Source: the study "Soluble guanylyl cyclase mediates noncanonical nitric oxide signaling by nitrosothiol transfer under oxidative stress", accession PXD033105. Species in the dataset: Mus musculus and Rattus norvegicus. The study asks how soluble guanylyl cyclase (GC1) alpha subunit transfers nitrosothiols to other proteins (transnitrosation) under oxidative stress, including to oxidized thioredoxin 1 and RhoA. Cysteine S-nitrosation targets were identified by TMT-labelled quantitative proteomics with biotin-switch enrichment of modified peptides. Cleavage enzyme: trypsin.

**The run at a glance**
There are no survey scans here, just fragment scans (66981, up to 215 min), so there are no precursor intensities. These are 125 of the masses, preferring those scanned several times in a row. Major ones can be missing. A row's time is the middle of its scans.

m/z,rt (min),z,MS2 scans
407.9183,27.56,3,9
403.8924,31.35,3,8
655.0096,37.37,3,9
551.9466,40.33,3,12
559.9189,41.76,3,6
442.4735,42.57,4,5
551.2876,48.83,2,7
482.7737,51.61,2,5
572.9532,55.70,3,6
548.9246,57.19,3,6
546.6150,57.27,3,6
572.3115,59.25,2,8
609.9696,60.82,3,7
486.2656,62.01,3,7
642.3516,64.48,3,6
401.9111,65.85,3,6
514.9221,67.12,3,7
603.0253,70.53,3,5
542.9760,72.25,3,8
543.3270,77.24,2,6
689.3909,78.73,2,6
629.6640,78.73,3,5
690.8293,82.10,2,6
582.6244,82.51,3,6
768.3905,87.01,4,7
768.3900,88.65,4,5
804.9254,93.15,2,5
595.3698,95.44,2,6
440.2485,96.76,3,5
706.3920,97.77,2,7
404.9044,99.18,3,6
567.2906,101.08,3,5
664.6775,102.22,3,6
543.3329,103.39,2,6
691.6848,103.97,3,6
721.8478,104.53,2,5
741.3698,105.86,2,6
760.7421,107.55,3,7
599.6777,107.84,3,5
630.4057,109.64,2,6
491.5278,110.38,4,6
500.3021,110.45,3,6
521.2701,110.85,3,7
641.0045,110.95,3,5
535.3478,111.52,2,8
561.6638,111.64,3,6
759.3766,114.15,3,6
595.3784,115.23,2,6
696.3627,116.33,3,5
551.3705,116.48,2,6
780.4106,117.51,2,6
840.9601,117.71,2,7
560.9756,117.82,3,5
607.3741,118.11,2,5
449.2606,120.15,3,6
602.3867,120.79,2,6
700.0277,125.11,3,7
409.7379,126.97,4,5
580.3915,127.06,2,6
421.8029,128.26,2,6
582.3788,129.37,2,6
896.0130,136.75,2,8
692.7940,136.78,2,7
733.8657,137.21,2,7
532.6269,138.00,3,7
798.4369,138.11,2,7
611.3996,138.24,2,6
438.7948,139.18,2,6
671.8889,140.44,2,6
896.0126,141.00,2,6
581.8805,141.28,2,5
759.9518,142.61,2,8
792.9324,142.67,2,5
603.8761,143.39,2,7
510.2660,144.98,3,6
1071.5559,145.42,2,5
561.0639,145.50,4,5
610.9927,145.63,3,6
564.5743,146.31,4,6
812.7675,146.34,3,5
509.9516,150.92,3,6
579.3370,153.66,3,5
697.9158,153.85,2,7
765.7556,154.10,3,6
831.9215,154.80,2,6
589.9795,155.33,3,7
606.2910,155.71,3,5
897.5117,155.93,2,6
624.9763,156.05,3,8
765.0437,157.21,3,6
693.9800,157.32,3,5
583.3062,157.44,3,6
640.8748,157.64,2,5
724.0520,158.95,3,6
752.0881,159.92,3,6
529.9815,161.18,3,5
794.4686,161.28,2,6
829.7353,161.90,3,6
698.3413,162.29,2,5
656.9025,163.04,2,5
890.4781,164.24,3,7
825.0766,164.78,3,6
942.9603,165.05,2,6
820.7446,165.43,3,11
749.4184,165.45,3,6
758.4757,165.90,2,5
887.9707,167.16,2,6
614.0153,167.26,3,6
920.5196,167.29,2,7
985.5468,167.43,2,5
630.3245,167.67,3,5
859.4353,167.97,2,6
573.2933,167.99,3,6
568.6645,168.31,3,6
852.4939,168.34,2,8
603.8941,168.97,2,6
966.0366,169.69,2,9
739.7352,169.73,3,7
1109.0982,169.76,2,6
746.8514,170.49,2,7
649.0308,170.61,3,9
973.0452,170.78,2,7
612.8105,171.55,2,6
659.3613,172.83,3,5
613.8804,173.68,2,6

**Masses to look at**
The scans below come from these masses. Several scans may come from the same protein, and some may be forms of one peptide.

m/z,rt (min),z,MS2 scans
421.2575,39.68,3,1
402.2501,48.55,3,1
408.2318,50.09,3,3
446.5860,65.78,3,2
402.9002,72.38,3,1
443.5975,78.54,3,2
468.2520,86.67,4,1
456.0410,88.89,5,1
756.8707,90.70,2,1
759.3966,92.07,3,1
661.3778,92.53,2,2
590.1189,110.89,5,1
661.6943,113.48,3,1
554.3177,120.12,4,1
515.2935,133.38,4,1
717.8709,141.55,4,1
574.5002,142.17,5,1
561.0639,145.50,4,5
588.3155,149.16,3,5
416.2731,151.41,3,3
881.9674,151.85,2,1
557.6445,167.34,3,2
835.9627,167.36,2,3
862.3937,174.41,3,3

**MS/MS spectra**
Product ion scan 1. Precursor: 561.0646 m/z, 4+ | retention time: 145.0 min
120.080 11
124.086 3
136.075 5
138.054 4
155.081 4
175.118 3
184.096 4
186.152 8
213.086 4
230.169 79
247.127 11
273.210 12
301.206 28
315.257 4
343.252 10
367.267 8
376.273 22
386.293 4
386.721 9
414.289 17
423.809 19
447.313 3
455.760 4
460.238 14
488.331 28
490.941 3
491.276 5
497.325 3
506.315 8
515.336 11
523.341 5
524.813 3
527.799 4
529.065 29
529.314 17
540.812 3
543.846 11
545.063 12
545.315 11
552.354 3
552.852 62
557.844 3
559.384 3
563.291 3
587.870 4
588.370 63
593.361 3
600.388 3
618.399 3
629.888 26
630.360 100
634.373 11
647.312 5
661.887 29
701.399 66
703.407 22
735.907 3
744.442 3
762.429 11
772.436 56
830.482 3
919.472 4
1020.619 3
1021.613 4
Fragment annotation:
mz,ion
376.273,y1
367.267,y2(2+)
423.809,y3(2+)
488.331,y4(2+)
552.852,y5(2+)
588.370,y6(2+)
661.887,y7(2+)
301.206,b1
414.289,b2
515.336,b3
630.360,b4
701.399,b5
772.436,b6
919.472,b7
543.846,y5-H2O(2+)
629.888,y7-CH4SO(2+)
497.325,b3-H2O
273.210,a1
386.293,a2
744.442,a6
545.063,prec-CH4SO(4+)
600.388,internal ELK[TMT6plex]
230.169,tag ion
545.315,prec-CH4SO(4+) 13C
Best hit: [TMT6plex]-AITDAAM[Oxidation]M[Oxidation]AEELK[TMT6plex]K[TMT6plex]
Chance of being right: 99%
Could also be: none found
From: Myosin-7 (Myh7, P02564, Rattus norvegicus) (or a close relative)

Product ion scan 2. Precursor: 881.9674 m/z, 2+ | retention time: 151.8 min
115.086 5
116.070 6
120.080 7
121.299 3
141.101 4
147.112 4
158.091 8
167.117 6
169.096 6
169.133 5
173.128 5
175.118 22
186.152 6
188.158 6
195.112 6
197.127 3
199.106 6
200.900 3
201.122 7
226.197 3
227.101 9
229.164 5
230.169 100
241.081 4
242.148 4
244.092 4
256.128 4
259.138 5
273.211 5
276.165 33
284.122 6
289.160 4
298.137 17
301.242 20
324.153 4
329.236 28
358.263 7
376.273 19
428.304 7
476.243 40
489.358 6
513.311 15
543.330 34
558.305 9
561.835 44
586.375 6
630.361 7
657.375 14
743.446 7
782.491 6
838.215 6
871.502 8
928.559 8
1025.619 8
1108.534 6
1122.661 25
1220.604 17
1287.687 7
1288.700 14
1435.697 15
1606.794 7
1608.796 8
Fragment annotation:
mz,ion
175.118,y1
276.165,y2
476.243,y4
1220.604,y11
329.236,b1
428.304,b2
543.330,b3
630.361,b4
743.446,b5
871.502,b6
1287.687,b10
158.091,y1-NH3
259.138,y2-NH3
301.242,a1
230.169,tag ion
Best hit: [TMT6plex]-VVDSLQTSLDAETR
Chance of being right: 99%
Could also be: none found
From: Myosin-7 (Myh7, P02564, Rattus norvegicus) (or a close relative)

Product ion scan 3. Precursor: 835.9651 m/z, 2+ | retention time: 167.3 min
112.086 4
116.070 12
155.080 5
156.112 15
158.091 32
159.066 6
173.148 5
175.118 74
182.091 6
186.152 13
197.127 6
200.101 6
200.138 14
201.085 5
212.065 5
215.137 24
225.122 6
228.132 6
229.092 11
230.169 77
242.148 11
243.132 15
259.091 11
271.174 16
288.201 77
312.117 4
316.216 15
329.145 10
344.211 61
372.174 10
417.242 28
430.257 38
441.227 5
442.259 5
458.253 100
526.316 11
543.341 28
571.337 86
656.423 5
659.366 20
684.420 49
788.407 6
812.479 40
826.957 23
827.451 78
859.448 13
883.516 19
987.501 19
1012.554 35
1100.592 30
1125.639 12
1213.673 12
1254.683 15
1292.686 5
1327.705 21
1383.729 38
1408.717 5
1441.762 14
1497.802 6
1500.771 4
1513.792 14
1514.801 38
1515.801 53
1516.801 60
Fragment annotation:
mz,ion
175.118,y1
288.201,y2
417.242,y3
659.366,y5
788.407,y6
859.448,y7
987.501,y8
1100.592,y9
1213.673,y10
1327.705,y11
344.211,b1
458.253,b2
571.337,b3
684.420,b4
812.479,b5
883.516,b6
1012.554,b7
1125.639,b8
1254.683,b9
1383.729,b10
158.091,y1-NH3
271.174,y2-NH3
441.227,b2-NH3
316.216,a1
430.257,a2
543.341,a3
656.423,a4
826.957,prec-H2O(2+)
827.451,prec-NH3(2+)
200.101,internal QA
200.138,internal NL-CO
201.085,internal AE
215.137,internal EL-CO
225.122,internal EL-H2O
228.132,internal NL
242.148,internal LQ
243.132,internal EL
259.091,internal EE
329.145,internal QAE
372.174,internal ELE
112.086,imm R-NH3
230.169,tag ion
Best hit: [TMT6plex]-NNLLQAELEELR
Chance of being right: 99%
Could also be: none found
From: Myosin-7 (Myh7, P02564, Rattus norvegicus) (or a close relative)

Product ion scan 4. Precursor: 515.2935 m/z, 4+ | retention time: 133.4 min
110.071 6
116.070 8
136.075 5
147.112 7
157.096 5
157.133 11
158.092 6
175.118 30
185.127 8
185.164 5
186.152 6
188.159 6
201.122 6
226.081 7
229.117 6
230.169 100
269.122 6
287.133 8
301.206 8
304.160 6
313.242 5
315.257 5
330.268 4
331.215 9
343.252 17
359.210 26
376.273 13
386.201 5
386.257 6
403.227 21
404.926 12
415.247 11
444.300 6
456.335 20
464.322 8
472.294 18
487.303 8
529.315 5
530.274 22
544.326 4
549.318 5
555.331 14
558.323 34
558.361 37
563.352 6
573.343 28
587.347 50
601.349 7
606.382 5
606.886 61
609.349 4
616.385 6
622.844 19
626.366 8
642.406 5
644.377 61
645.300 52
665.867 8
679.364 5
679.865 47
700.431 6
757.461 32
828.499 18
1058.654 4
Fragment annotation:
mz,ion
175.118,y1
304.160,y2
403.227,y3
587.347,y5
700.431,y6
301.206,b1
415.247,b2
530.274,b3
645.300,b4
558.323,b6(2+)
622.844,b7(2+)
679.865,b8(2+)
158.092,y1-NH3
287.133,y2-NH3
386.201,y3-NH3
549.318,b6-H2O(2+)
601.349,internal K[TMT6plex]EN
230.169,tag ion
Best hit: [TMT6plex]-ANDDLK[TMT6plex]ENIAIVER
Chance of being right: 99%
Could also be: none found
From: Myosin-7 (Myh7, P02564, Rattus norvegicus) (or a close relative)

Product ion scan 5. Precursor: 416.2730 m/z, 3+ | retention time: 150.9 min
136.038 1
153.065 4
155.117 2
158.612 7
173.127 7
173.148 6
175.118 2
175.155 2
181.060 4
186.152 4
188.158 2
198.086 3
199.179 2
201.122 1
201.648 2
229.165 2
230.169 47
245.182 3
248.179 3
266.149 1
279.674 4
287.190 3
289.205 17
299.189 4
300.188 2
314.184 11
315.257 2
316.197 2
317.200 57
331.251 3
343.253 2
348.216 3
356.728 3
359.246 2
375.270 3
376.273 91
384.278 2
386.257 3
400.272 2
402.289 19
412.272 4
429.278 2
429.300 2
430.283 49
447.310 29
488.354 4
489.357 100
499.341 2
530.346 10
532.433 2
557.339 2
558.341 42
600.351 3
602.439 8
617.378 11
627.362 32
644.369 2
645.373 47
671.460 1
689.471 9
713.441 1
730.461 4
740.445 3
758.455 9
Fragment annotation:
mz,ion
376.273,y1
489.357,y2
245.182,y2(2+)
602.439,y3
689.471,y4
317.200,b1
430.283,b2
558.341,b3
645.373,b4
758.455,b5
359.246,y1-NH3
671.460,y4-H2O
412.272,b2-H2O
627.362,b4-H2O
740.445,b5-H2O
289.205,a1
402.289,a2
530.346,a3
617.378,a4
730.461,a5
173.127,internal SL-CO
201.122,internal SL
230.169,tag ion
Best hit: [TMT6plex]-SLQSLLK[TMT6plex]
Chance of being right: 98%
Could also be: none found
From: Myosin-7 (Myh7, P02564, Rattus norvegicus)

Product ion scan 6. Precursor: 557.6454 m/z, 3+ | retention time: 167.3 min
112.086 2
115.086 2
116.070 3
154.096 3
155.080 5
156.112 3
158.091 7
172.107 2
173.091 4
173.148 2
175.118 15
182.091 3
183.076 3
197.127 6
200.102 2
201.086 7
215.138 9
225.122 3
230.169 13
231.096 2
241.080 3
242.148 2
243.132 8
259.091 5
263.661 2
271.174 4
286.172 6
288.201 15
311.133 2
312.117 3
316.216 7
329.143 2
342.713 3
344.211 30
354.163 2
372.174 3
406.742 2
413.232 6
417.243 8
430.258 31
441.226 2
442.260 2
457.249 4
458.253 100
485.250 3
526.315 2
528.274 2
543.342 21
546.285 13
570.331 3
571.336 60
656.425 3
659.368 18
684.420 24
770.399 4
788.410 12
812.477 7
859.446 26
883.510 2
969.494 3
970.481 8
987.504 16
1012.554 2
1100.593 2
The same neutral mass as scan 3, in a different charge state and at about the same time. The peaks in common include that scan's y1, y2, y3, y5, y6, y7, y8 and y9.
Fragment annotation:
mz,ion
175.118,y1
288.201,y2
417.243,y3
546.285,y4
659.368,y5
788.410,y6
859.446,y7
987.504,y8
1100.593,y9
344.211,b1
458.253,b2
571.336,b3
684.420,b4
812.477,b5
883.510,b6
1012.554,b7
158.091,y1-NH3
271.174,y2-NH3
528.274,y4-H2O
770.399,y6-H2O
969.494,y8-H2O
970.481,y8-NH3
485.250,y8-H2O(2+)
441.226,b2-NH3
316.216,a1
430.258,a2
543.342,a3
656.425,a4
172.107,internal QA-CO
173.091,internal AE-CO
183.076,internal AE-H2O
200.102,internal QA
201.086,internal AE
215.138,internal EL-CO
225.122,internal EL-H2O
231.096,internal EE-CO
241.080,internal EE-H2O
242.148,internal LQ
243.132,internal EL
259.091,internal EE
311.133,internal QAE-H2O
329.143,internal QAE
354.163,internal ELE-H2O
372.174,internal ELE
112.086,imm R-NH3
230.169,tag ion
Best hit: [TMT6plex]-NNLLQAELEELR
Chance of being right: 99%
Could also be: none found
From: Myosin-7 (Myh7, P02564, Rattus norvegicus) (or a close relative)

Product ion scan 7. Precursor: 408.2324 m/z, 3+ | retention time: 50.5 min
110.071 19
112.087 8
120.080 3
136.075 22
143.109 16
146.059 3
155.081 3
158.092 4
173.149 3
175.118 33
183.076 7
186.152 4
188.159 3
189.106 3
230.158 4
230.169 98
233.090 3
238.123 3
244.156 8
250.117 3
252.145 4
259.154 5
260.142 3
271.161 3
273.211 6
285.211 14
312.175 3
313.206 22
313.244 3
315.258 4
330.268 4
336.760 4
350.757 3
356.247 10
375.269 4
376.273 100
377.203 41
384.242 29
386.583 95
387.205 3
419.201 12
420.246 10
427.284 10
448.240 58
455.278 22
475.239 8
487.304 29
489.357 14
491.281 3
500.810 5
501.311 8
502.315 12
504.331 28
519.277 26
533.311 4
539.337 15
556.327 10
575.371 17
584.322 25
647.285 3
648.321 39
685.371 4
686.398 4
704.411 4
Fragment annotation:
mz,ion
376.273,y1
504.331,y2
575.371,y3
704.411,y4
259.154,y5(3+)
377.203,b1
448.240,b2
519.277,b3
648.321,b4
487.304,y2-NH3
244.156,y2-NH3(2+)
686.398,y4-H2O
384.242,b2-CH4SO
455.278,b3-CH4SO
584.322,b4-CH4SO
420.246,a2
491.281,a3
230.169,tag ion
Best hit: [TMT6plex]-M[Oxidation]AAEAQK[TMT6plex]
Chance of being right: 99%
Could also be: none found
From: Myosin-7 (Myh7, P02564, Rattus norvegicus)

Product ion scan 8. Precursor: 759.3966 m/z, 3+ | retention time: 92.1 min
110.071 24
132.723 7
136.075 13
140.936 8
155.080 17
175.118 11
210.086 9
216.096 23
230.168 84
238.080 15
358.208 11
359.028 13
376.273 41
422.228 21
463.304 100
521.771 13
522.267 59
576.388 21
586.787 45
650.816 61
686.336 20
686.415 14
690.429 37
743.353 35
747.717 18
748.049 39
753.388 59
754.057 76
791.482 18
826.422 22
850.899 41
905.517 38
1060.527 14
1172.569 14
Fragment annotation:
mz,ion
376.273,y1
463.304,y2
576.388,y3
690.429,y4
791.482,y5
905.517,y6
422.228,b5(2+)
522.267,b7(2+)
1172.569,b8
586.787,b8(2+)
650.816,b9(2+)
686.336,b10(2+)
743.353,b11(2+)
850.899,b13(2+)
826.422,b5-NH3
753.388,prec-H2O(3+)
216.096,internal NT
230.168,tag ion
Best hit: [TMT6plex]-RQAEEAEEQANTNLSK[TMT6plex]
Chance of being right: 99%
Could also be: none found
From: Myosin-7 (Myh7, P02564, Rattus norvegicus) (or a close relative)

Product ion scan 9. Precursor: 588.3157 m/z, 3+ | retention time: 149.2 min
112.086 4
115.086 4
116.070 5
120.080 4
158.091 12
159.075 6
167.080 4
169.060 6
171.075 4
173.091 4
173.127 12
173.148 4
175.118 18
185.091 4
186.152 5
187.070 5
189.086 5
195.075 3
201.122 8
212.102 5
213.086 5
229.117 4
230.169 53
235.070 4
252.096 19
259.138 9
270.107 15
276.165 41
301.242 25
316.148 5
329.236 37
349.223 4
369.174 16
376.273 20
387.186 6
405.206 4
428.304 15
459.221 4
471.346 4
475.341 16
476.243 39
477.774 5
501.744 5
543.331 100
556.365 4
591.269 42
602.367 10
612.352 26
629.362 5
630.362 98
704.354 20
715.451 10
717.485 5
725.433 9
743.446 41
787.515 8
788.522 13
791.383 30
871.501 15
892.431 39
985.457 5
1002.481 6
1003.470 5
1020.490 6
The same neutral mass as scan 2, at another charge, but 3 min earlier. Shared peaks include scan 2's b2, b3, b4, b5, b6, y1, y2 and y4.
Fragment annotation:
mz,ion
175.118,y1
276.165,y2
405.206,y3
476.243,y4
591.269,y5
704.354,y6
791.383,y7
892.431,y8
1020.490,y9
329.236,b1
428.304,b2
543.331,b3
630.362,b4
743.446,b5
871.501,b6
158.091,y1-NH3
259.138,y2-NH3
459.221,y4-NH3
1002.481,y9-H2O
1003.470,y9-NH3
501.744,y9-H2O(2+)
612.352,b4-H2O
725.433,b5-H2O
301.242,a1
602.367,a4
715.451,a5
159.075,internal DA-CO
171.075,internal TS-H2O
173.127,internal SL-CO
187.070,internal DA
189.086,internal TS
201.122,internal SL
229.117,internal LD
316.148,internal DSL
387.186,internal SLDA
112.086,imm R-NH3
230.169,tag ion
Best hit: [TMT6plex]-VVDSLQTSLDAETR
Chance of being right: 99%
Could also be: none found
From: Myosin-7 (Myh7, P02564, Rattus norvegicus) (or a close relative)

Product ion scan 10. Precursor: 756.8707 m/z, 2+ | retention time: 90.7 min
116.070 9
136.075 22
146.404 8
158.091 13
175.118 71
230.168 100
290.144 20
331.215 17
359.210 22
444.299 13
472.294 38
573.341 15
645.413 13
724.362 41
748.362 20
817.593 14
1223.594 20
Fragment annotation:
mz,ion
175.118,y1
290.144,y2
359.210,b1
472.294,b2
573.341,b3
1223.594,b8
158.091,y1-NH3
331.215,a1
444.299,a2
136.075,imm Y
230.168,tag ion
Best hit: [TMT6plex]-ELTYQTEEDR
Chance of being right: 99%
Could also be: none found
From: Myosin-7 (Myh7, P02564, Rattus norvegicus) (or a close relative)

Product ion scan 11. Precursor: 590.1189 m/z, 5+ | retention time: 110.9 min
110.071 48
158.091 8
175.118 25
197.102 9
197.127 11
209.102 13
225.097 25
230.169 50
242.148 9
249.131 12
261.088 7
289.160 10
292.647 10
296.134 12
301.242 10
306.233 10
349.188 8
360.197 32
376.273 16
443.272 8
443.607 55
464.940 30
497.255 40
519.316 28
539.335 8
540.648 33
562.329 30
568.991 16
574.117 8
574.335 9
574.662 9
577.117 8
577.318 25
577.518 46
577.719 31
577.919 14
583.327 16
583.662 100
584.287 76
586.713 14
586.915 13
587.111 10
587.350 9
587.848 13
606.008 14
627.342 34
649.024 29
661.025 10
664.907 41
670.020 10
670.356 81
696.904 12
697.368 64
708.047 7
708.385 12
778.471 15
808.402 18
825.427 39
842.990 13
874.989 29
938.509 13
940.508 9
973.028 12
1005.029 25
Fragment annotation:
mz,ion
175.118,y1
289.160,y2
360.197,y3
497.255,y4
249.131,y4(2+)
584.287,y5
292.647,y5(2+)
697.368,y6
349.188,y6(2+)
825.427,y7
938.509,y8
696.904,b6(2+)
464.940,b6(3+)
540.648,b8(3+)
874.989,b9(2+)
583.662,b9(3+)
940.508,b10(2+)
627.342,b10(3+)
1005.029,b11(2+)
670.356,b11(3+)
708.047,b12(3+)
158.091,y1-NH3
808.402,y7-NH3
577.318,prec-CH4SO(5+)
586.713,prec-NH3(5+)
197.102,internal SH-CO
209.102,internal HA
225.097,internal SH
242.148,internal IQ
261.088,internal EM
296.134,internal SHA
110.071,imm H
230.169,tag ion
577.518,prec-CH4SO(5+) 13C
577.719,prec-CH4SO(5+) 13C2
577.919,prec-CH4SO(5+) 13C3
586.915,prec-NH3(5+) 13C
587.111,prec-NH3(5+) 13C2
708.385,b12(3+) 13C
Best hit: [TMT6plex]-K[TMT6plex]K[TMT6plex]M[Oxidation]EGDLNEMEIQLSHANR
Chance of being right: 98%
Could also be: none found
From: Myosin-7 (Myh7, P02564, Rattus norvegicus)

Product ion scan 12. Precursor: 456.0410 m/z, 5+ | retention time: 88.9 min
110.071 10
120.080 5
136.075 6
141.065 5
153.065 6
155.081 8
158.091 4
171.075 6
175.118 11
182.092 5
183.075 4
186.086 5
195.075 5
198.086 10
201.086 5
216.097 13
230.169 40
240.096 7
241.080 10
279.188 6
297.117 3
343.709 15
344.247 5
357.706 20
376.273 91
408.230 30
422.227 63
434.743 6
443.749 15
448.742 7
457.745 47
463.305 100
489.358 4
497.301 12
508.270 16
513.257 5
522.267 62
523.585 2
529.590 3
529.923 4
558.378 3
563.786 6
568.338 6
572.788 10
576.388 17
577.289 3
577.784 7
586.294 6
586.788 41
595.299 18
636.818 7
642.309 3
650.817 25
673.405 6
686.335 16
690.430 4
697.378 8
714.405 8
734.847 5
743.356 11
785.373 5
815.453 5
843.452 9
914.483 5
Same neutral mass as scan 8, in a different charge state, but 3 min earlier. The peaks in common include scan 8's b8(2+), b9(2+), b10(2+), b11(2+), y1, y2, y3 and y4.
Fragment annotation:
mz,ion
376.273,y1
463.305,y2
576.388,y3
690.430,y4
714.405,b4
357.706,b4(2+)
843.452,b5
422.227,b5(2+)
914.483,b6
457.745,b6(2+)
522.267,b7(2+)
586.788,b8(2+)
650.817,b9(2+)
686.335,b10(2+)
743.356,b11(2+)
558.378,y3-H2O
673.405,y4-NH3
497.301,b2-NH3
568.338,b3-NH3
697.378,b4-NH3
448.742,b6-H2O(2+)
513.257,b7-H2O(2+)
577.784,b8-H2O(2+)
642.309,b9-NH3(2+)
734.847,b11-NH3(2+)
785.373,b12-NH3(2+)
815.453,a5
158.091,internal AN-CO
183.075,internal AE-H2O
186.086,internal AN
198.086,internal NT-H2O
201.086,internal AE
216.097,internal NT
230.169,tag ion
Best hit: [TMT6plex]-RQAEEAEEQANTNLSK[TMT6plex]
Chance of being right: 99%
Could also be: none found
From: Myosin-7 (Myh7, P02564, Rattus norvegicus) (or a close relative)

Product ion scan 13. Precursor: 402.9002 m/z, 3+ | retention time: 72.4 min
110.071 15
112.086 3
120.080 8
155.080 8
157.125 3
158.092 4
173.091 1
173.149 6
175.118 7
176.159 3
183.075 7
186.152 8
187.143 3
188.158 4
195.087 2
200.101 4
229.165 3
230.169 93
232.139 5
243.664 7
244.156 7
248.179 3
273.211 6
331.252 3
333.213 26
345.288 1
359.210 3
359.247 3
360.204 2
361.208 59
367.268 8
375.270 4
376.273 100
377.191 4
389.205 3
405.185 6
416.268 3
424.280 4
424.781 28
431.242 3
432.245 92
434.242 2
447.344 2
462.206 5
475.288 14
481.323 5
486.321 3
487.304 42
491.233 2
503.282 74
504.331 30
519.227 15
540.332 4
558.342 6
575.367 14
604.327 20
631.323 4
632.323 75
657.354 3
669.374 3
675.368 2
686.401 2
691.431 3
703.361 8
Compared with scan 7, the neutral mass is about 16.00 Da lighter. Shared peaks include scan 7's y1, y2 and y3. Moved by the same mass: that scan's b1 to 361.208, b2 to 432.245, b3 to 503.282, b4 to 632.323.
Fragment annotation:
mz,ion
376.273,y1
504.331,y2
575.367,y3
361.208,b1
432.245,b2
503.282,b3
632.323,b4
703.361,b5
359.247,y1-NH3
486.321,y2-H2O
487.304,y2-NH3
244.156,y2-NH3(2+)
558.342,y3-NH3
686.401,y4-H2O
333.213,a1
475.288,a3
604.327,a4
675.368,a5
200.101,internal AQ
230.169,tag ion
Best hit: [TMT6plex]-MAAEAQK[TMT6plex]
Chance of being right: 99%
Could also be: none found
From: Myosin-7 (Myh7, P02564, Rattus norvegicus)

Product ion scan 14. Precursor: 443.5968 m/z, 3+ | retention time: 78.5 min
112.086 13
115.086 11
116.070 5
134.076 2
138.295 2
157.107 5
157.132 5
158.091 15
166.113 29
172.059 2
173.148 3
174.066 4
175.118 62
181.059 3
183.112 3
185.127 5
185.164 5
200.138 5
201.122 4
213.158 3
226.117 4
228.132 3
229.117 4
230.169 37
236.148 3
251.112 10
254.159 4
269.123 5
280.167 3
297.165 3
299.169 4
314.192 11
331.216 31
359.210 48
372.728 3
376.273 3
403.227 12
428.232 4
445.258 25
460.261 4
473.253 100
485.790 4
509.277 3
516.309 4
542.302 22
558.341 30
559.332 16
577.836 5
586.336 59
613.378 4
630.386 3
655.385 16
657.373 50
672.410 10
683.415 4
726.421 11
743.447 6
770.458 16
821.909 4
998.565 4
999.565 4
Fragment annotation:
mz,ion
175.118,y1
331.216,y2
166.113,y2(2+)
460.261,y3
559.332,y4
280.167,y4(2+)
672.410,y5
743.447,y6
485.790,y8(2+)
359.210,b1
473.253,b2
586.336,b3
657.373,b4
770.458,b5
998.565,b7
577.836,b8(2+)
157.107,y1-H2O
158.091,y1-NH3
314.192,y2-NH3
542.302,y4-NH3
655.385,y5-NH3
726.421,y6-NH3
445.258,a2
558.341,a3
157.132,internal IA-CO
185.127,internal IA
185.164,internal IV-CO
200.138,internal NI-CO
201.122,internal VE-CO
213.158,internal IV
228.132,internal NI
229.117,internal VE
299.169,internal NIA
112.086,imm R-NH3
230.169,tag ion
999.565,b7 13C
Best hit: [TMT6plex]-ENIAIVERR
Chance of being right: 99%
Could also be: none found
From: Myosin-7 (Myh7, P02564, Rattus norvegicus) (or a close relative)

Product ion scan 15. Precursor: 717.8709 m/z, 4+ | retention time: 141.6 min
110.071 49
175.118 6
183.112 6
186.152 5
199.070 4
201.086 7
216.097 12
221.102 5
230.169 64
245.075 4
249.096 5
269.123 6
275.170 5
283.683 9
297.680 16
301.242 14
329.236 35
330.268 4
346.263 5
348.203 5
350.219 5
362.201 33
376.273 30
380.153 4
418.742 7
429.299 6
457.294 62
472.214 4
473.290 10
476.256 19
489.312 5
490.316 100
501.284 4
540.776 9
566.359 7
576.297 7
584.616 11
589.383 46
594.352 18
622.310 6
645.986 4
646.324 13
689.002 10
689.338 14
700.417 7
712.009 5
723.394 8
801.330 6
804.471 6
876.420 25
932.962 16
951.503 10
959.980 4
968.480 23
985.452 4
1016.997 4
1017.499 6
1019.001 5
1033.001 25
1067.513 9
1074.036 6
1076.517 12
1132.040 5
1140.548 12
Fragment annotation:
mz,ion
376.273,y1
490.316,y2
589.383,y3
804.471,y5
1016.997,y16(2+)
329.236,b1
457.294,b2
594.352,b3
297.680,b3(2+)
723.394,b4
362.201,b4(2+)
418.742,b5(2+)
951.503,b6
476.256,b6(2+)
540.776,b7(2+)
576.297,b8(2+)
876.420,b13(2+)
584.616,b13(3+)
932.962,b14(2+)
622.310,b14(3+)
968.480,b15(2+)
645.986,b15(3+)
1033.001,b16(2+)
689.002,b16(3+)
1076.517,b17(2+)
1140.548,b18(2+)
473.290,y2-NH3
700.417,y4-NH3
1067.513,b17-H2O(2+)
1132.040,b18-NH3(2+)
301.242,a1
429.299,a2
566.359,a3
201.086,internal EA
216.097,internal SQ
245.075,internal DE
472.214,internal ERAD
110.071,imm H
230.169,tag ion
689.338,b16(3+) 13C
1017.499,y16(2+) 13C
Best hit: [TMT6plex]-VQHELDEAEERADIAESQVNK[TMT6plex]
Chance of being right: 99%
Could also be: none found
From: Myosin-7 (Myh7, P02564, Rattus norvegicus) (or a close relative)

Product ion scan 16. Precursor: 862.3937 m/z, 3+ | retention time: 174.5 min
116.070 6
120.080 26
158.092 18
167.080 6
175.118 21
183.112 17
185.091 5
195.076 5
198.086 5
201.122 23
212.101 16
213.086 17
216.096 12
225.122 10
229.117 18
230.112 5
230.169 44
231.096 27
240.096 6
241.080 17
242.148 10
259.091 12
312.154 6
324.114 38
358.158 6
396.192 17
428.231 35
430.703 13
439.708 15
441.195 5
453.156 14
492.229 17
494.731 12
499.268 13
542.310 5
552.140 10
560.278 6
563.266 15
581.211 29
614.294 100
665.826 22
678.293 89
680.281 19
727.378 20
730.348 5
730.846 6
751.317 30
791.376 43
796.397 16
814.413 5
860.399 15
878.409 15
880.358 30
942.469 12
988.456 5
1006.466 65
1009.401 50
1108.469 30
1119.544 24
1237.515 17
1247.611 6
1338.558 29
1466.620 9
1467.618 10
Fragment annotation:
mz,ion
175.118,y1
324.114,y2
453.156,y3
581.211,y4
680.281,y5
751.317,y6
880.358,y7
1009.401,y8
1108.469,y9
1237.515,y10
1338.558,y11
1466.620,y12
492.229,b2
563.266,b3
678.293,b4
791.376,b5
878.409,b6
1006.466,b7
1119.544,b8
1247.611,b9
158.092,y1-NH3
428.231,b2-CH4SO
499.268,b3-CH4SO
614.294,b4-CH4SO
727.378,b5-CH4SO
814.413,b6-CH4SO
860.399,b6-H2O
942.469,b7-CH4SO
988.456,b7-H2O
183.112,internal LS-H2O
198.086,internal SQ-H2O
201.122,internal LS
212.101,internal QT-H2O
213.086,internal TE-H2O
216.096,internal SQ
229.117,internal DL
230.112,internal QT
231.096,internal TE
241.080,internal EE-H2O
242.148,internal QL
259.091,internal EE
358.158,internal EVE
230.169,tag ion
1467.618,y12 13C
Best hit: [TMT6plex]-M[Oxidation]DADLSQLQTEVEEAVQEC[Methylthio]R
Chance of being right: 99%
Could also be: none found
From: Myosin-7 (Myh7, P02564, Rattus norvegicus) (or a close relative)

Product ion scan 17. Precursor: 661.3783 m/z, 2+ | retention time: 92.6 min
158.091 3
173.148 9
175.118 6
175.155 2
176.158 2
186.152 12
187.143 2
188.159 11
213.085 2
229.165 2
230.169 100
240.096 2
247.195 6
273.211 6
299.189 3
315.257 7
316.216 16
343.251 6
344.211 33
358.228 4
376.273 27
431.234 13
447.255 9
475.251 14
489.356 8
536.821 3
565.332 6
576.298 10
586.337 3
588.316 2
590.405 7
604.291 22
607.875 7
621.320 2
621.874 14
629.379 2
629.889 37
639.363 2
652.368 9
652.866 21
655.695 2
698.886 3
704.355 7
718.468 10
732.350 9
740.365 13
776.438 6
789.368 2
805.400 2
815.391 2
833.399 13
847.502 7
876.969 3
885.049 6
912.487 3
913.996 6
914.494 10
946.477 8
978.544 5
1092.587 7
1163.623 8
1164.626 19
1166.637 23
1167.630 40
Fragment annotation:
mz,ion
376.273,y1
489.356,y2
590.405,y3
718.468,y4
847.502,y5
978.544,y6
344.211,b1
475.251,b2
604.291,b3
732.350,b4
833.399,b5
946.477,b6
815.391,b5-H2O
316.216,a1
447.255,a2
576.298,a3
704.355,a4
805.400,a5
652.368,prec-H2O(2+)
652.866,prec-NH3(2+)
230.169,tag ion
Best hit: [TMT6plex]-NMEQTIK[TMT6plex]
Chance of being right: 99%
Could also be: none found
From: Myosin-7 (Myh7, P02564, Rattus norvegicus) (or a close relative)

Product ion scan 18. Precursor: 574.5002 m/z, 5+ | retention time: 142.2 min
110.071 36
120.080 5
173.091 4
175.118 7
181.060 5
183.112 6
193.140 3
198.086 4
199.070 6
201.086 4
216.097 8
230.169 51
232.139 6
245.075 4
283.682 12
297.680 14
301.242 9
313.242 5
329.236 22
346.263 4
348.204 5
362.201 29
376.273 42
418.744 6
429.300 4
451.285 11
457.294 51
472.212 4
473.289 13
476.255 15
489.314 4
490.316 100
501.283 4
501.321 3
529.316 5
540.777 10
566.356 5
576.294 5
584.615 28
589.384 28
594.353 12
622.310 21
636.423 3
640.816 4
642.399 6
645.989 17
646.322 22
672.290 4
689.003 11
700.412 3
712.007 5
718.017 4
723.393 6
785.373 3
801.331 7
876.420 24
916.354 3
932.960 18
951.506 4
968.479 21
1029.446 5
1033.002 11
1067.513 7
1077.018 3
The same neutral mass as scan 15, in a different charge state. The peaks in common include scan 15's b14(3+), b15(2+), b15(3+), b16(2+), b16(3+), y1, y2 and y3.
Fragment annotation:
mz,ion
376.273,y1
490.316,y2
589.384,y3
329.236,b1
457.294,b2
594.353,b3
297.680,b3(2+)
723.393,b4
362.201,b4(2+)
418.744,b5(2+)
951.506,b6
476.255,b6(2+)
540.777,b7(2+)
576.294,b8(2+)
640.816,b9(2+)
876.420,b13(2+)
584.615,b13(3+)
932.960,b14(2+)
622.310,b14(3+)
968.479,b15(2+)
645.989,b15(3+)
1033.002,b16(2+)
689.003,b16(3+)
718.017,b17(3+)
473.289,y2-NH3
700.412,y4-NH3
1067.513,b17-H2O(2+)
301.242,a1
429.300,a2
566.356,a3
173.091,internal EA-CO
198.086,internal SQ-H2O
201.086,internal EA
216.097,internal SQ
245.075,internal DE
472.212,internal ERAD
110.071,imm H
230.169,tag ion
646.322,b15(3+) 13C
Best hit: [TMT6plex]-VQHELDEAEERADIAESQVNK[TMT6plex]
Chance of being right: 99%
Could also be: none found
From: Myosin-7 (Myh7, P02564, Rattus norvegicus) (or a close relative)

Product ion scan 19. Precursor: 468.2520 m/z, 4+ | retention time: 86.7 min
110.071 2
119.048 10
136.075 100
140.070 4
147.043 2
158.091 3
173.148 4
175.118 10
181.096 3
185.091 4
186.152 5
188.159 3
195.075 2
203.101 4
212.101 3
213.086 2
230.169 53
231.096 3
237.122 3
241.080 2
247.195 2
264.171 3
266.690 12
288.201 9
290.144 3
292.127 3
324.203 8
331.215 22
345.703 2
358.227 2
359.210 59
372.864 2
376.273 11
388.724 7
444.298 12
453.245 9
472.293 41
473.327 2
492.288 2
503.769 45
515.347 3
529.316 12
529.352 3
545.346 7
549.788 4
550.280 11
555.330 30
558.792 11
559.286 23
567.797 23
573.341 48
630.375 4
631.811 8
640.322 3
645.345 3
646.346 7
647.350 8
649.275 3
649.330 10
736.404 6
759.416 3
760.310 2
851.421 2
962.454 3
Against scan 10, this peptide measures about 357.25 Da heavier. Shared peaks include scan 10's b1, b2 and b3.
Fragment annotation:
mz,ion
376.273,y1
266.690,y2(2+)
324.203,y3(2+)
388.724,y4(2+)
453.245,y5(2+)
503.769,y6(2+)
567.797,y7(2+)
649.330,y8(2+)
359.210,b1
472.293,b2
573.341,b3
736.404,b4
515.347,y2-NH3
630.375,y3-NH3
759.416,y4-NH3
558.792,y7-H2O(2+)
559.286,y7-NH3(2+)
640.322,y8-H2O(2+)
555.330,b3-H2O
331.215,a1
444.298,a2
545.346,a3
203.101,internal TE-CO
213.086,internal TE-H2O
231.096,internal TE
292.127,internal YQ
136.075,imm Y
230.169,tag ion
Best hit: [TMT6plex]-ELTYQTEEDRK[TMT6plex]
Chance of being right: 99%
Could also be: none found
From: Myosin-7 (Myh7, P02564, Rattus norvegicus) (or a close relative)

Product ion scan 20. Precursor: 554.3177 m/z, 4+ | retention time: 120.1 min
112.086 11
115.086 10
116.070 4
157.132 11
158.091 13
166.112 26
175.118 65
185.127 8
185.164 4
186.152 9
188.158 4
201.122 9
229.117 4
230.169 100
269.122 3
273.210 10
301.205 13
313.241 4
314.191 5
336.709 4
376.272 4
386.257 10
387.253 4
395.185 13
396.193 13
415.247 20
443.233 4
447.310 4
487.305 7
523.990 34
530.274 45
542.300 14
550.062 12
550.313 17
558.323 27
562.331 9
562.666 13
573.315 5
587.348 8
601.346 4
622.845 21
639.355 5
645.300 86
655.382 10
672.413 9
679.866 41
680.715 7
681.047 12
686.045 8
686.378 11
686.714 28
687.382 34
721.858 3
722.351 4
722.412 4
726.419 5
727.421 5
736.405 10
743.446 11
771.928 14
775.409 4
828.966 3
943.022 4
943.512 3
Relative to scan 4, the neutral mass is about 156.10 Da heavier. Recurring here: that scan's b1, b2, b3, b4, b6(2+), b7(2+), b8(2+) and y1. Shifted by that mass: that scan's y5 to 743.446 (y6 here).
Fragment annotation:
mz,ion
175.118,y1
166.112,y2(2+)
672.413,y5
336.709,y5(2+)
743.446,y6
550.313,y9(2+)
523.990,y11(3+)
562.331,y12(3+)
301.205,b1
415.247,b2
530.274,b3
645.300,b4
558.323,b6(2+)
622.845,b7(2+)
679.866,b8(2+)
736.405,b9(2+)
771.928,b10(2+)
680.715,b14(3+)
158.091,y1-NH3
314.191,y2-NH3
443.233,y3-NH3
542.300,y4-NH3
655.382,y5-NH3
726.419,y6-NH3
273.210,a1
387.253,a2
550.062,prec-NH3(4+)
157.132,internal IA-CO
185.127,internal IA
201.122,internal DL-CO
229.117,internal DL
487.305,internal K[TMT6plex]E
601.346,internal K[TMT6plex]EN
112.086,imm R-NH3
230.169,tag ion
562.666,y12(3+) 13C
681.047,b14(3+) 13C
Best hit: [TMT6plex]-ANDDLK[TMT6plex]ENIAIVERR
Chance of being right: 99%
Could also be: none found
From: Myosin-7 (Myh7, P02564, Rattus norvegicus) (or a close relative)

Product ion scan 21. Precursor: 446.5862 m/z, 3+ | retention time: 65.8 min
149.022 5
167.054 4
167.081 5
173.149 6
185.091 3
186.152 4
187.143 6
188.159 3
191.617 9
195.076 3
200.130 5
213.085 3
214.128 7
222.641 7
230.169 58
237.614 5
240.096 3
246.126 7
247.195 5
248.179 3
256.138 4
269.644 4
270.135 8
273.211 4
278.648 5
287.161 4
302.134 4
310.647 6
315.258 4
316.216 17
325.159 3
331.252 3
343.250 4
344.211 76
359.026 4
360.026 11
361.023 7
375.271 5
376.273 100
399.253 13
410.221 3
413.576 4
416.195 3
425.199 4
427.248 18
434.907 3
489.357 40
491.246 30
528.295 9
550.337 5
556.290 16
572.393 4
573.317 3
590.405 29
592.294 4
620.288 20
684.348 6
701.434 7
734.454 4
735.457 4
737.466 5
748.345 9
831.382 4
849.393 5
Against scan 17, this peptide measures about 15.99 Da heavier. Shared peaks include that scan's b1, y1, y2 and y3. Moved by the same mass: that scan's b2 to 491.246, b3 to 620.288, b4 to 748.345, b5 to 849.393.
Fragment annotation:
mz,ion
376.273,y1
489.357,y2
590.405,y3
344.211,b1
491.246,b2
620.288,b3
748.345,b4
849.393,b5
572.393,y3-H2O
701.434,y4-NH3
427.248,b2-CH4SO
556.290,b3-CH4SO
684.348,b4-CH4SO
831.382,b5-H2O
316.216,a1
592.294,a3
230.169,tag ion
Best hit: [TMT6plex]-NM[Oxidation]EQTIK[TMT6plex]
Chance of being right: 99%
Could also be: none found
From: Myosin-7 (Myh7, P02564, Rattus norvegicus) (or a close relative)

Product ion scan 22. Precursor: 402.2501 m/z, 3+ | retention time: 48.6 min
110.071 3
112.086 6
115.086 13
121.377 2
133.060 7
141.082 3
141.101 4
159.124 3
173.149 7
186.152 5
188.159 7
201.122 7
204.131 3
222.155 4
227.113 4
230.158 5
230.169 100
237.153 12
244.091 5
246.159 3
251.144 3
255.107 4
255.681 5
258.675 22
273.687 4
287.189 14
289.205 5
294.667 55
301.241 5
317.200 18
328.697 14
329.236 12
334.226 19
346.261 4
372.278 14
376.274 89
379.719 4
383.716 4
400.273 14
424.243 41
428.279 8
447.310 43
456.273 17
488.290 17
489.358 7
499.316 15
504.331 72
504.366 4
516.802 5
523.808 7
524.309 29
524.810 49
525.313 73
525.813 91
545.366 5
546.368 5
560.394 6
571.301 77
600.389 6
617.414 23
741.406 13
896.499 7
Fragment annotation:
mz,ion
376.274,y1
447.310,y2
504.331,y3
617.414,y4
317.200,b1
237.153,b2(2+)
294.667,b3(2+)
379.719,b5(2+)
600.389,y4-NH3
456.273,b2-NH3
571.301,b3-NH3
741.406,b5-NH3
289.205,a1
112.086,imm R-NH3
230.169,tag ion
Best hit: [TMT6plex]-SRDIGAK[TMT6plex]
Chance of being right: 90%
Could also be: none found
From: Myosin-7 (Myh7, P02564, Rattus norvegicus) (or a close relative)

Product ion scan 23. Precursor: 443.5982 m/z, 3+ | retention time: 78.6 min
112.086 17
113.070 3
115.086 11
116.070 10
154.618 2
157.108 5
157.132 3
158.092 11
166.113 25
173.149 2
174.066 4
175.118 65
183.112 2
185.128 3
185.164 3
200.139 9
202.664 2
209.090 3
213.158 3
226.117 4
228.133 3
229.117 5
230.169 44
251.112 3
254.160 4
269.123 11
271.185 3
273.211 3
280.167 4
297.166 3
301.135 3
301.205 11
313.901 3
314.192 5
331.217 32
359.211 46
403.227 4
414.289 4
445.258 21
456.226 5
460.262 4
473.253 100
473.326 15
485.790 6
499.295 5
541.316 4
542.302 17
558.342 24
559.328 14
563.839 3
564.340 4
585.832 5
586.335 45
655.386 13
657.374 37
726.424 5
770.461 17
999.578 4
Same precursor as scan 14 and at about the same time. The peaks in common include that scan's b5, y1, y2, y2(2+), y3, y4, y4(2+) and y8(2+).
Fragment annotation:
mz,ion
175.118,y1
331.217,y2
166.113,y2(2+)
460.262,y3
559.328,y4
280.167,y4(2+)
485.790,y8(2+)
359.211,b1
473.253,b2
586.335,b3
657.374,b4
770.461,b5
157.108,y1-H2O
158.092,y1-NH3
314.192,y2-NH3
541.316,y4-H2O
542.302,y4-NH3
655.386,y5-NH3
726.424,y6-NH3
456.226,b2-NH3
445.258,a2
558.342,a3
157.132,internal IA-CO
185.128,internal IA
185.164,internal IV-CO
200.139,internal NI-CO
213.158,internal IV
228.133,internal NI
229.117,internal VE
112.086,imm R-NH3
230.169,tag ion
Best hit: [TMT6plex]-ENIAIVERR
Chance of being right: 99%
Could also be: none found
From: Myosin-7 (Myh7, P02564, Rattus norvegicus) (or a close relative)

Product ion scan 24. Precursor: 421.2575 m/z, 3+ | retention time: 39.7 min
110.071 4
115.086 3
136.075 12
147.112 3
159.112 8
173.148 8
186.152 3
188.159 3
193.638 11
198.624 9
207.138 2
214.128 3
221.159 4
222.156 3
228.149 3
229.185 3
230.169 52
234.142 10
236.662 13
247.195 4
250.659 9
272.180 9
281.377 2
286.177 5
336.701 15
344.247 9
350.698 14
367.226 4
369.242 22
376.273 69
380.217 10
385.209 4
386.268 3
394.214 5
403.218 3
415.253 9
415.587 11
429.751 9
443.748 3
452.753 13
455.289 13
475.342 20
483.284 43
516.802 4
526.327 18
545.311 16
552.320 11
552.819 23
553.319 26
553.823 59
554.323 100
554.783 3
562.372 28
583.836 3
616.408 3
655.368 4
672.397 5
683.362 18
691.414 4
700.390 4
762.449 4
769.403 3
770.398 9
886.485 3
Fragment annotation:
mz,ion
376.273,y1
475.342,y2
562.372,y3
691.414,y4
762.449,y5
386.268,b1
193.638,b1(2+)
250.659,b2(2+)
286.177,b3(2+)
700.390,b4
350.698,b4(2+)
394.214,b5(2+)
886.485,b6
443.748,b6(2+)
483.284,b2-NH3
554.323,b3-NH3
683.362,b4-NH3
769.403,b5-H2O
770.398,b5-NH3
385.209,b5-H2O(2+)
672.397,a4
415.253,prec-H2O(3+)
230.169,tag ion
415.587,prec-H2O(3+) 13C
Best hit: [TMT6plex]-RNAESVK[TMT6plex]
Chance of being right: 99%
Could also be: none found
From: Myosin-7 (Myh7, P02564, Rattus norvegicus) (or a close relative)

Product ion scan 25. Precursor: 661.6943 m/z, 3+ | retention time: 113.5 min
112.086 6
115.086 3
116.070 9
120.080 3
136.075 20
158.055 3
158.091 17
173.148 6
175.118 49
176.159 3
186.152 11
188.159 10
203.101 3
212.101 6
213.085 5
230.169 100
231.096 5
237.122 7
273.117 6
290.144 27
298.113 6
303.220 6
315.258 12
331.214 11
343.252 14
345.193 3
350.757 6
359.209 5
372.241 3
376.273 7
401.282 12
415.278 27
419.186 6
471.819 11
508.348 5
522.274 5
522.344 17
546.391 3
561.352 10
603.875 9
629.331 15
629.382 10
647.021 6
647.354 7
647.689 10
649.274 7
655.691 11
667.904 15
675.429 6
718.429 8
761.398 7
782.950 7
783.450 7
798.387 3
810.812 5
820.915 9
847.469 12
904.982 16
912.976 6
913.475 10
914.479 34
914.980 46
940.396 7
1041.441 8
Fragment annotation:
mz,ion
175.118,y1
290.144,y2
419.186,y3
649.274,y5
940.396,y7
1041.441,y8
820.915,y11(2+)
343.252,b1
350.757,b2(2+)
415.278,b3(2+)
471.819,b4(2+)
522.344,b5(2+)
603.875,b6(2+)
667.904,b7(2+)
718.429,b8(2+)
782.950,b9(2+)
847.469,b10(2+)
904.982,b11(2+)
158.091,y1-NH3
273.117,y2-NH3
315.258,a1
655.691,prec-H2O(3+)
203.101,internal TE-CO
213.085,internal TE-H2O
231.096,internal TE
112.086,imm R-NH3
136.075,imm Y
230.169,tag ion
783.450,b9(2+) 13C
Best hit: [TMT6plex]-IK[TMT6plex]ELTYQTEEDR
Chance of being right: 99%
Could also be: none found
From: Myosin-7 (Myh7, P02564, Rattus norvegicus)

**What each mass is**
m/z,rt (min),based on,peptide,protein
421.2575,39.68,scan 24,[TMT6plex]-RNAESVK[TMT6plex],Myh7 (or a close relative)
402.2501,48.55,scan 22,[TMT6plex]-SRDIGAK[TMT6plex],Myh7 (or a close relative)
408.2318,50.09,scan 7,[TMT6plex]-M[Oxidation]AAEAQK[TMT6plex],Myh7
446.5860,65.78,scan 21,[TMT6plex]-NM[Oxidation]EQTIK[TMT6plex],Myh7 (or a close relative)
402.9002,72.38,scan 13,[TMT6plex]-MAAEAQK[TMT6plex],Myh7
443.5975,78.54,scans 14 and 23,[TMT6plex]-ENIAIVERR,Myh7 (or a close relative)
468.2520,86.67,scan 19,[TMT6plex]-ELTYQTEEDRK[TMT6plex],Myh7 (or a close relative)
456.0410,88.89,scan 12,[TMT6plex]-RQAEEAEEQANTNLSK[TMT6plex],Myh7 (or a close relative)
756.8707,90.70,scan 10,[TMT6plex]-ELTYQTEEDR,Myh7 (or a close relative)
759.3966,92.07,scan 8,[TMT6plex]-RQAEEAEEQANTNLSK[TMT6plex],Myh7 (or a close relative)
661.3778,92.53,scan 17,[TMT6plex]-NMEQTIK[TMT6plex],Myh7 (or a close relative)
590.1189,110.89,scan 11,[TMT6plex]-K[TMT6plex]K[TMT6plex]M[Oxidation]EGDLNEMEIQLSHANR,Myh7
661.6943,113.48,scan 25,[TMT6plex]-IK[TMT6plex]ELTYQTEEDR,Myh7
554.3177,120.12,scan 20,[TMT6plex]-ANDDLK[TMT6plex]ENIAIVERR,Myh7 (or a close relative)
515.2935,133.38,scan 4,[TMT6plex]-ANDDLK[TMT6plex]ENIAIVER,Myh7 (or a close relative)
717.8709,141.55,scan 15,[TMT6plex]-VQHELDEAEERADIAESQVNK[TMT6plex],Myh7 (or a close relative)
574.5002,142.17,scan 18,[TMT6plex]-VQHELDEAEERADIAESQVNK[TMT6plex],Myh7 (or a close relative)
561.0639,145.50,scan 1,[TMT6plex]-AITDAAM[Oxidation]M[Oxidation]AEELK[TMT6plex]K[TMT6plex],Myh7 (or a close relative)
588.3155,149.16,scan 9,[TMT6plex]-VVDSLQTSLDAETR,Myh7 (or a close relative)
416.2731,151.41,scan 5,[TMT6plex]-SLQSLLK[TMT6plex],Myh7
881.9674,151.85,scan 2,[TMT6plex]-VVDSLQTSLDAETR,Myh7 (or a close relative)
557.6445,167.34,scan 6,[TMT6plex]-NNLLQAELEELR,Myh7 (or a close relative)
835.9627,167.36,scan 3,[TMT6plex]-NNLLQAELEELR,Myh7 (or a close relative)
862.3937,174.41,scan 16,[TMT6plex]-M[Oxidation]DADLSQLQTEVEEAVQEC[Methylthio]R,Myh7 (or a close relative)

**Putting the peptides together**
- Scans 1, 2, 3, 4, 5, 6, 7, 8, 9, 10, 11, 12, 13, 14, 15, 16, 17, 18, 19, 20, 21, 22, 23, 24 and 25: 18 peptides of Myosin-7 (Myh7, P02564, Rattus norvegicus). These scans cover residues 1593-1606, 1616-1641, 1645-1651, 1663-1689, 1730-1749, 1758-1771, 1785-1791, 1832-1838, 1847-1859, 1880-1895, 1899-1919 and 1924-1930 of its 1935 residues. 14 of the peptides could also come from a close relative.